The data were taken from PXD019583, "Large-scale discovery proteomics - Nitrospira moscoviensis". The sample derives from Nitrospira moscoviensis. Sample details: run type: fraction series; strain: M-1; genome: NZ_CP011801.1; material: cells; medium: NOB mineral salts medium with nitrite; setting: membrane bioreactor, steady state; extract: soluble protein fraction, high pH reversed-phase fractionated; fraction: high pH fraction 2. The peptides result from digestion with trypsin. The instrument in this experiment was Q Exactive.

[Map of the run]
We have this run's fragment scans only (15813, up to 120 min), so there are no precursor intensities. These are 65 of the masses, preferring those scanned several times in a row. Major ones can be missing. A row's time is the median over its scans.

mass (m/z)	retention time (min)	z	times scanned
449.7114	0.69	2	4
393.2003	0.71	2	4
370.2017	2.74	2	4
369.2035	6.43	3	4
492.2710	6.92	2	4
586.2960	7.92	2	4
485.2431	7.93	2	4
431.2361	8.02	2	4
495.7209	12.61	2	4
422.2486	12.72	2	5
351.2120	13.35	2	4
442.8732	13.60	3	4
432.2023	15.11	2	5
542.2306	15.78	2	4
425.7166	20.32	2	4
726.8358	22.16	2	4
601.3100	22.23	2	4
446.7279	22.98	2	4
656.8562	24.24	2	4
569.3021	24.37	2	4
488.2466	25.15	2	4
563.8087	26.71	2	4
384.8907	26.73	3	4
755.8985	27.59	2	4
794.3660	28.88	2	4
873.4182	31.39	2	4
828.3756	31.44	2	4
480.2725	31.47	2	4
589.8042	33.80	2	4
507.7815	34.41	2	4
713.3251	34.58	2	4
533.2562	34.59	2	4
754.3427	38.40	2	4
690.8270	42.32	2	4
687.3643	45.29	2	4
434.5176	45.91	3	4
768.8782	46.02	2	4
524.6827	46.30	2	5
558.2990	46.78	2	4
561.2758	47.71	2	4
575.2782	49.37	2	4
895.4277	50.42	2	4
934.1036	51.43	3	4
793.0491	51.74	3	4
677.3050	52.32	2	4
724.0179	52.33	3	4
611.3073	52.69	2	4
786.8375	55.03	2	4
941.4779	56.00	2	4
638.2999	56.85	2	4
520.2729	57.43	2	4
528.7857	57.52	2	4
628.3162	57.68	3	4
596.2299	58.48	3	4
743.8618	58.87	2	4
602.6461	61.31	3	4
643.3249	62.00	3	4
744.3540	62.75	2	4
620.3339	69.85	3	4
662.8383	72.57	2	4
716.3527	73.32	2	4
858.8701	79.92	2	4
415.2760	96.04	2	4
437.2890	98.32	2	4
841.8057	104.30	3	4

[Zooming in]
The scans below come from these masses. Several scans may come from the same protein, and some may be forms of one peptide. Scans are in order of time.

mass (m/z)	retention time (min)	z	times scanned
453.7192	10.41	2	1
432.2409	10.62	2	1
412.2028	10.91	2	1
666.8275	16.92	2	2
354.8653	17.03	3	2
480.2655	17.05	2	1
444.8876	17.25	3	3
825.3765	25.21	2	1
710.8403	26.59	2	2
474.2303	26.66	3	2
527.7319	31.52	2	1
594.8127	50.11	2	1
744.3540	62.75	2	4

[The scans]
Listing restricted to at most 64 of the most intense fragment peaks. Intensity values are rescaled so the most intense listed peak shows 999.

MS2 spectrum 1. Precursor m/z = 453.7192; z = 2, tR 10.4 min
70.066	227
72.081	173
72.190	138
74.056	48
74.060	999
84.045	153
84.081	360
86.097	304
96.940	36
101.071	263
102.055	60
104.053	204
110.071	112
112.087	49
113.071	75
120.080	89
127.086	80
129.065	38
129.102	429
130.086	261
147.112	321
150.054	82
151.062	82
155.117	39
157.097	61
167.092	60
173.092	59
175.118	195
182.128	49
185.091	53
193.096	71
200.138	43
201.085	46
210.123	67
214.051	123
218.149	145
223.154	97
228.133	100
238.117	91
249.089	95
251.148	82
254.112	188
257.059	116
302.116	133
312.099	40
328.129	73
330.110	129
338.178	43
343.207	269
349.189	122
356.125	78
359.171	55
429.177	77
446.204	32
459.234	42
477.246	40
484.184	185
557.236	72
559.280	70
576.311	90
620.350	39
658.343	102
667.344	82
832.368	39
Top hit: TM(ox)VTDPAR
Probability correct: 0.95
Alternative assignments: none
Assignments: 175.118 -> y1+, 343.207 -> y3+, 559.280 -> y5+, 658.343 -> y6+, 249.089 -> b2+, 185.091 -> b2-CH4SO+, 74.060 -> a1+, 70.066 -> immonium P, 72.081 -> immonium V, 104.053 -> immonium M, 112.087 -> immonium R-NH3

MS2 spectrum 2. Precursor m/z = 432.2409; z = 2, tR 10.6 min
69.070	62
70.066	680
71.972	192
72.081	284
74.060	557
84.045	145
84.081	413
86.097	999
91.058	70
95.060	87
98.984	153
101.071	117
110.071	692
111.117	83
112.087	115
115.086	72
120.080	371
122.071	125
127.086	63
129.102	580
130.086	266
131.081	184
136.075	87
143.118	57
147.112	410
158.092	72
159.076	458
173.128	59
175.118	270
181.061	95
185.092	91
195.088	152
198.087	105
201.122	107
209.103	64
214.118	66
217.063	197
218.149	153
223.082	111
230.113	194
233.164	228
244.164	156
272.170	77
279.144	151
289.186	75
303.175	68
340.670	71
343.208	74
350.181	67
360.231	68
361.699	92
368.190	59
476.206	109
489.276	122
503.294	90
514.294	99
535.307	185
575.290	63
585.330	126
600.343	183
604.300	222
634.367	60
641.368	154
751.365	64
Top hit: TGAVTSSLK
Probability correct: 0.90
Alternative assignments: none
Assignments: 147.112 -> y1+, 535.307 -> y5+, 159.076 -> b2+, 230.113 -> b3+, 129.102 -> y1-H2O+, 130.086 -> y1-NH3+, 74.060 -> a1+, 131.081 -> a2+, 72.081 -> immonium V, 84.081 -> immonium K-NH3, 86.097 -> immonium L/I

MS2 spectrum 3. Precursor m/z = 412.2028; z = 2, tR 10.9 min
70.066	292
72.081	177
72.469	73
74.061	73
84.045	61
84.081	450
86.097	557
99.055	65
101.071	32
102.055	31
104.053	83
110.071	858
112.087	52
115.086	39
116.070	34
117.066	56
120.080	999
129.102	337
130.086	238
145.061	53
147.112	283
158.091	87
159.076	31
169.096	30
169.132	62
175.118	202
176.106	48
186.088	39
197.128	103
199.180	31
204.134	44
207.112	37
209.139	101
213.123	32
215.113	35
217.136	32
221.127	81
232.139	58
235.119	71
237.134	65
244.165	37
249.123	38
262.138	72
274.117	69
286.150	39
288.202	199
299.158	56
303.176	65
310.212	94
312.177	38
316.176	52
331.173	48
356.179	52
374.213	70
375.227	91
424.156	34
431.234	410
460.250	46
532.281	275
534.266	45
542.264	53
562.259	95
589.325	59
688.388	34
Top hit: GSFTGAAGR
Probability correct: 0.99
Alternative assignments: none
Assignments: 175.118 -> y1+, 232.139 -> y2+, 303.176 -> y3+, 374.213 -> y4+, 431.234 -> y5+, 532.281 -> y6+, 145.061 -> b2+, 158.091 -> y1-NH3+, 215.113 -> y2-NH3+, 286.150 -> y3-NH3+, 331.173 -> y7-H2O++, 274.117 -> b3-H2O+, 117.066 -> a2+, 74.061 -> immonium T, 112.087 -> immonium R-NH3, 120.080 -> immonium F

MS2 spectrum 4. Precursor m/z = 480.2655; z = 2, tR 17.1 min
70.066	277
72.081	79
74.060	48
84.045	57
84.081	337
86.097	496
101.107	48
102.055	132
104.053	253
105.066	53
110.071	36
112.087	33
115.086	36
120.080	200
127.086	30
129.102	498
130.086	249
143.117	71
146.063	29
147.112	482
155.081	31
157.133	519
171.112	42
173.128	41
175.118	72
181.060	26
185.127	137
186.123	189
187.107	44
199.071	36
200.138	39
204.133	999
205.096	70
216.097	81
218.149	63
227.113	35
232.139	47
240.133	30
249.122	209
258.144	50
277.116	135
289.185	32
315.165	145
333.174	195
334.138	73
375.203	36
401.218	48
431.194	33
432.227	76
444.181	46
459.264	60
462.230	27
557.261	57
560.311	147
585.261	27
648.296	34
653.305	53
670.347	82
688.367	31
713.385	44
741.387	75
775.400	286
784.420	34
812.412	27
Top hit: AISQTNIGR
Probability correct: 0.99
Alternative assignments: none
Assignments: 175.118 -> y1+, 232.139 -> y2+, 459.264 -> y4+, 560.311 -> y5+, 688.367 -> y6+, 775.400 -> y7+, 185.127 -> b2+, 157.133 -> a2+, 74.060 -> immonium T, 84.045 -> immonium Q-NH3, 86.097 -> immonium L/I, 112.087 -> immonium R-NH3
Probable co-eluting peptide: DRGDLLAAK [z=2] - 147.112 -> y1+, 218.149 -> y2+, 289.185 -> y3+, 444.181 -> b4+, 557.261 -> b5+, 670.347 -> b6+, 741.387 -> b7+

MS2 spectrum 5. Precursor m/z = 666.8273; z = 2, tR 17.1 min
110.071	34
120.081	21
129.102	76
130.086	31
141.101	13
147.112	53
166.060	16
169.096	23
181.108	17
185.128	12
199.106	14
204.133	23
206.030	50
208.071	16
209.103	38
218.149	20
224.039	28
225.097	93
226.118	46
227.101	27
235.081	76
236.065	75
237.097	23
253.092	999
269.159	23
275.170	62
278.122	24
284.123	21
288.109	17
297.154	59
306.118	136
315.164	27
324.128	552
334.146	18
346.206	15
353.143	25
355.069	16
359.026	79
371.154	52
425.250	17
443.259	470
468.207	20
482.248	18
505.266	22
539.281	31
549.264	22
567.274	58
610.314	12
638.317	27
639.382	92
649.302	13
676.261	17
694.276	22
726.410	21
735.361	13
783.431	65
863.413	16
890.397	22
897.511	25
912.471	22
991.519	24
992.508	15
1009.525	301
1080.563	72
Top hit: DHAPEGSPVPAGAK
Probability correct: 0.99
Alternative assignments: none
Assignments: 147.112 -> y1+, 218.149 -> y2+, 275.170 -> y3+, 346.206 -> y4+, 443.259 -> y5+, 639.382 -> y7+, 726.410 -> y8+, 783.431 -> y9+, 912.471 -> y10+, 1009.525 -> y11+, 505.266 -> y11++, 1080.563 -> y12+, 253.092 -> b2+, 324.128 -> b3+, 694.276 -> b7+, 890.397 -> b9+, 129.102 -> y1-H2O+, 130.086 -> y1-NH3+, 991.519 -> y11-H2O+, 992.508 -> y11-NH3+, 235.081 -> b2-H2O+, 306.118 -> b3-H2O+, 676.261 -> b7-H2O+, 225.097 -> a2+, 141.101 -> int. AP-CO, 169.096 -> int. AP, 181.108 -> int. HA-CO, 199.106 -> int. PE-CO, 209.103 -> int. HA, 226.118 -> int. PAG, 227.101 -> int. PE, 284.123 -> int. PEG, 297.154 -> int. PAGA, 371.154 -> int. PEGS, 468.207 -> int. PEGSP, 567.274 -> int. PEGSPV, 110.071 -> immonium H

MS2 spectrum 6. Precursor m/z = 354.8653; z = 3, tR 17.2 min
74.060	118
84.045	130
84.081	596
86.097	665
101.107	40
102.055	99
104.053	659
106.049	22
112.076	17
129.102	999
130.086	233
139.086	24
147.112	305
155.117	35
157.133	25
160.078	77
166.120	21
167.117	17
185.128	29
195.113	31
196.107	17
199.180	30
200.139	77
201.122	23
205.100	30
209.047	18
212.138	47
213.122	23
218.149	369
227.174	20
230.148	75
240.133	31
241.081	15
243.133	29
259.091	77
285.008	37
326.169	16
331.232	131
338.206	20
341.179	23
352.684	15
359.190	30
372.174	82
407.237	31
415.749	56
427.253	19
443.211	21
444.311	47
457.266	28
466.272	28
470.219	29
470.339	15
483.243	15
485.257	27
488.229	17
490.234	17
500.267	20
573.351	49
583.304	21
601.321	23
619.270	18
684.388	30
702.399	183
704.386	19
Top hit: MTKEELIAK
Probability correct: 0.99
Alternative assignments: none
Assignments: 147.112 -> y1+, 74.060 -> y1++, 218.149 -> y2+, 331.232 -> y3+, 166.120 -> y3++, 444.311 -> y4+, 573.351 -> y5+, 702.399 -> y6+, 415.749 -> y7++, 466.272 -> y8++, 490.234 -> b4+, 619.270 -> b5+, 129.102 -> y1-H2O+, 130.086 -> y1-NH3+, 200.139 -> y2-H2O+, 201.122 -> y2-NH3+, 684.388 -> y6-H2O+, 407.237 -> y7-NH3++, 457.266 -> y8-H2O++, 205.100 -> a2+, 157.133 -> int. IA-CO, 185.128 -> int. IA, 199.180 -> int. LI-CO, 212.138 -> int. TK-H2O, 227.174 -> int. LI, 230.148 -> int. TK, 241.081 -> int. EE-H2O, 243.133 -> int. EL, 259.091 -> int. EE, 341.179 -> int. TKE-H2O, 359.190 -> int. TKE, 372.174 -> int. EEL, 427.253 -> int. ELIA, 485.257 -> int. EELI, 488.229 -> int. TKEE, 500.267 -> int. KEEL, 84.045 -> immonium E-H2O, 84.081 -> immonium K-NH3, 86.097 -> immonium L/I, 101.107 -> immonium K, 102.055 -> immonium E, 104.053 -> immonium M

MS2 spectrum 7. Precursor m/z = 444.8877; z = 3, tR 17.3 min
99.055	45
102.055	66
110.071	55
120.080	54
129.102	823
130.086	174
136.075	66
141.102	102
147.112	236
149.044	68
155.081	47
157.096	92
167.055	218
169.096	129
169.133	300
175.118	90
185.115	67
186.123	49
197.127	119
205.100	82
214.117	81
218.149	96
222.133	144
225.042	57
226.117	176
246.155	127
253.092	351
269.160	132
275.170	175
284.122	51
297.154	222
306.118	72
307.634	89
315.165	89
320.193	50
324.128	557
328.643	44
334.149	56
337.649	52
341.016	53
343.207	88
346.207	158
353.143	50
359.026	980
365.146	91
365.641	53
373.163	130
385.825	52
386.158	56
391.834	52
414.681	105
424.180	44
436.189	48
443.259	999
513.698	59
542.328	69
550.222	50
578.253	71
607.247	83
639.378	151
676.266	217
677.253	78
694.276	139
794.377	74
The same neutral mass as scan 5, at another charge and at about the same time. Shared peaks include that scan's b3+, b7+, y1+, y2+, y3+, y4+, y5+ and y7+.
Top hit: DHAPEGSPVPAGAK
Probability correct: 0.99
Alternative assignments: none
Assignments: 147.112 -> y1+, 218.149 -> y2+, 275.170 -> y3+, 346.207 -> y4+, 443.259 -> y5+, 222.133 -> y5++, 542.328 -> y6+, 639.378 -> y7+, 320.193 -> y7++, 253.092 -> b2+, 324.128 -> b3+, 550.222 -> b5+, 607.247 -> b6+, 694.276 -> b7+, 129.102 -> y1-H2O+, 130.086 -> y1-NH3+, 306.118 -> b3-H2O+, 676.266 -> b7-H2O+, 226.117 -> int. PAG, 284.122 -> int. PEG, 297.154 -> int. PAGA, 102.055 -> immonium E, 110.071 -> immonium H

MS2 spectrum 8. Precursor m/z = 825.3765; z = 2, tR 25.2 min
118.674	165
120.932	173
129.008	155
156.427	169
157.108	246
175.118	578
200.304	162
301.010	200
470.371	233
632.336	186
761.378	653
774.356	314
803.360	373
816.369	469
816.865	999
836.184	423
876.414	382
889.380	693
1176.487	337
Top hit: RGSLNMDDEGTPTTR
Probability correct: 0.90
Alternative assignments: none
Assignments: 175.118 -> y1+, 632.336 -> y6+, 761.378 -> y7+, 876.414 -> y8+, 774.356 -> b7+, 889.380 -> b8+, 1176.487 -> b11+, 157.108 -> y1-H2O+, 816.369 -> precursor-H2O++, 816.865 -> precursor-NH3++

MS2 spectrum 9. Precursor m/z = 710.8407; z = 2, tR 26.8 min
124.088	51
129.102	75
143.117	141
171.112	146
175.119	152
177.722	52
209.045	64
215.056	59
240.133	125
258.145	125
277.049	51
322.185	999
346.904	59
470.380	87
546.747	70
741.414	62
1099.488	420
Top hit: AVSAPGESERDFR
Probability correct: 0.90
Alternative assignments: none
Assignments: 175.119 -> y1+, 322.185 -> y2+, 546.747 -> y9++, 171.112 -> b2+, 258.145 -> b3+, 1099.488 -> b11+, 240.133 -> b3-H2O+, 143.117 -> a2+

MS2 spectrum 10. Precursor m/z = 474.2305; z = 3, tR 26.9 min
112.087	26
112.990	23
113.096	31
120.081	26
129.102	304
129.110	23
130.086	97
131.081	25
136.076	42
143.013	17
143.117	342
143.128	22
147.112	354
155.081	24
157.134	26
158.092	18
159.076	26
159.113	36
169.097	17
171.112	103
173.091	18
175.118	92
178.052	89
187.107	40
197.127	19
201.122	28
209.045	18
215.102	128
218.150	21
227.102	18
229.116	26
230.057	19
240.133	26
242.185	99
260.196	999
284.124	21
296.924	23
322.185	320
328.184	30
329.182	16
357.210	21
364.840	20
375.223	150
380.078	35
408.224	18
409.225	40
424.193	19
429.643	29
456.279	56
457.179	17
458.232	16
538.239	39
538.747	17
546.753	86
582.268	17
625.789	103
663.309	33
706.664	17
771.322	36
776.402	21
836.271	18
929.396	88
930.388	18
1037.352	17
The same neutral mass as scan 9, in a different charge state and at about the same time. The peaks in common include that scan's b2+, y1+, y2+ and y9++.
Top hit: AVSAPGESERDFR
Probability correct: 0.90
Alternative assignments: none
Assignments: 175.118 -> y1+, 322.185 -> y2+, 546.753 -> y9++, 582.268 -> y10++, 625.789 -> y11++, 171.112 -> b2+, 329.182 -> b4+, 158.092 -> y1-NH3+, 538.239 -> y9-NH3++, 240.133 -> b3-H2O+, 408.224 -> b5-H2O+, 143.117 -> a2+, 284.124 -> int. PGE, 112.087 -> immonium R-NH3, 120.081 -> immonium F

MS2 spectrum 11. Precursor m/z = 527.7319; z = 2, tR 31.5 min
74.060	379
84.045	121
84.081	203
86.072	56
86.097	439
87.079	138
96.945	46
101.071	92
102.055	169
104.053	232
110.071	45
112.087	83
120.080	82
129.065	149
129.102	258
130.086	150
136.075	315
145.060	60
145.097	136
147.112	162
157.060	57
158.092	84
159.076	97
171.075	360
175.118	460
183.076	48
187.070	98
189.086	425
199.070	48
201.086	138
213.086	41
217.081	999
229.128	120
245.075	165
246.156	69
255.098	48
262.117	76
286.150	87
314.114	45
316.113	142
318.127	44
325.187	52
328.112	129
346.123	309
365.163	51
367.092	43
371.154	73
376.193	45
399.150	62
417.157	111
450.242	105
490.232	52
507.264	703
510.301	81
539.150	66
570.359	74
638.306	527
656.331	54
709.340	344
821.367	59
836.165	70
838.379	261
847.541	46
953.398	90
Top hit: TDEAMGGFAR
Probability correct: 0.99
Alternative assignments: none
Assignments: 175.118 -> y1+, 246.156 -> y2+, 450.242 -> y4+, 507.264 -> y5+, 638.306 -> y6+, 709.340 -> y7+, 838.379 -> y8+, 953.398 -> y9+, 217.081 -> b2+, 346.123 -> b3+, 417.157 -> b4+, 158.092 -> y1-NH3+, 229.128 -> y2-NH3+, 376.193 -> y3-NH3+, 490.232 -> y5-NH3+, 821.367 -> y8-NH3+, 199.070 -> b2-H2O+, 328.112 -> b3-H2O+, 399.150 -> b4-H2O+, 74.060 -> a1+, 189.086 -> a2+, 318.127 -> a3+, 183.076 -> int. EA-H2O, 201.086 -> int. EA, 245.075 -> int. DE, 262.117 -> int. GGF, 316.113 -> int. DEA, 84.045 -> immonium E-H2O, 102.055 -> immonium E, 104.053 -> immonium M, 112.087 -> immonium R-NH3, 120.080 -> immonium F

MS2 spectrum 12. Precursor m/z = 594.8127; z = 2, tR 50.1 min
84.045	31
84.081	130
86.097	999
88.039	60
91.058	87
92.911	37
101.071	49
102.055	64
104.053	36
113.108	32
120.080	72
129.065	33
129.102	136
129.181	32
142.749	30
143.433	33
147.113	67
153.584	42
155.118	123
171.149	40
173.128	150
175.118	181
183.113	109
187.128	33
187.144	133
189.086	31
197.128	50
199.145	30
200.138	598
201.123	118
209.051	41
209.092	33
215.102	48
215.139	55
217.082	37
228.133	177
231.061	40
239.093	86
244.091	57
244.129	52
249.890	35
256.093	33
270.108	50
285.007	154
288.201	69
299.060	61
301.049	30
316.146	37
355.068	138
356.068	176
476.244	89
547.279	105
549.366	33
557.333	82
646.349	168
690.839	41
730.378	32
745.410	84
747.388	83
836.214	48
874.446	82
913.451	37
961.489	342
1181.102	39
Top hit: NISEVVASVDR
Probability correct: 0.99
Alternative assignments: none
Assignments: 175.118 -> y1+, 476.244 -> y4+, 547.279 -> y5+, 646.349 -> y6+, 745.410 -> y7+, 961.489 -> y9+, 228.133 -> b2+, 200.138 -> a2+, 171.149 -> int. VV-CO, 173.128 -> int. IS-CO, 183.113 -> int. IS-H2O, 189.086 -> int. SE-CO, 199.145 -> int. VV, 201.123 -> int. IS, 215.102 -> int. VD, 217.082 -> int. SE, 84.045 -> immonium E-H2O, 86.097 -> immonium L/I, 88.039 -> immonium D, 102.055 -> immonium E

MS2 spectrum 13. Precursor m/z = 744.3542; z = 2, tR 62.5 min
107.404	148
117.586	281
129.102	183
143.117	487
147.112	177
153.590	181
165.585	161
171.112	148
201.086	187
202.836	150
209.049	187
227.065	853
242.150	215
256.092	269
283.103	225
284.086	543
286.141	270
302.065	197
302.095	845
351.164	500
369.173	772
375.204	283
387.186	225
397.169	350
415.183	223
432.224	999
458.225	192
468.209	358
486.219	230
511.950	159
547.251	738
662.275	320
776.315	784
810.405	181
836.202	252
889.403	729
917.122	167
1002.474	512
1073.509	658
Top hit: EDGIALINN(deam)DGPMK
Probability correct: 0.95
Alternative assignments: none
Assignments: 147.112 -> y1+, 375.204 -> y3+, 432.224 -> y4+, 547.251 -> y5+, 662.275 -> y6+, 776.315 -> y7+, 889.403 -> y8+, 1002.474 -> y9+, 1073.509 -> y10+, 302.095 -> b3+, 415.183 -> b4+, 486.219 -> b5+, 129.102 -> y1-H2O+, 227.065 -> b2-H2O+, 284.086 -> b3-H2O+, 397.169 -> b4-H2O+, 468.209 -> b5-H2O+, 387.186 -> a4+, 458.225 -> a5+, 143.117 -> int. GI-CO, 171.112 -> int. GI, 242.150 -> int. GIA

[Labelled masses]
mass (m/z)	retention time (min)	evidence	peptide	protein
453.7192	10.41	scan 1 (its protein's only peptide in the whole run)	TM(ox)VTDPAR	trpS (rests on one peptide)
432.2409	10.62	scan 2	TGAVTSSLK	hupB
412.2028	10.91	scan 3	GSFTGAAGR	atoC
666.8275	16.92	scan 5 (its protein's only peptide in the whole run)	DHAPEGSPVPAGAK	Uncharacterized protein (A0A0K2G884) (rests on one peptide)
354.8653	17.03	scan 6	MTKEELIAK	hupB
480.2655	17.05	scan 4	AISQTNIGR	ATP-binding protein (A0A0K2G8N2)
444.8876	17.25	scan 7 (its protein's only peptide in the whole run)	DHAPEGSPVPAGAK	Uncharacterized protein (A0A0K2G884) (rests on one peptide)
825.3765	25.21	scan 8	RGSLNMDDEGTPTTR	tldD
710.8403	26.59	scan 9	AVSAPGESERDFR	ATP-binding protein (A0A0K2G8N2)
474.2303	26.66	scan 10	AVSAPGESERDFR	ATP-binding protein (A0A0K2G8N2)
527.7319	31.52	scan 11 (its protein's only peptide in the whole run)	TDEAMGGFAR	Putative General secretion pathway protein D (A0A0K2GFN2) (rests on one peptide)
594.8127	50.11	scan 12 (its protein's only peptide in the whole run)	NISEVVASVDR	rtcB (rests on one peptide)
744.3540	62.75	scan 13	EDGIALINN(deam)DGPMK	forC

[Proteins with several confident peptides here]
- Scans 2 and 6: 2 peptides of HU, DNA-binding transcriptional regulator, beta subunit (hupB, A0A0K2G735). These scans cover residues 1-9 and 29-37 of its 90 residues.
- Scans 4, 9 and 10: 2 peptides of ATP-binding protein (NITMOv2_0506, A0A0K2G8N2). These scans cover residues 647-659 and 730-738 of its 832 residues.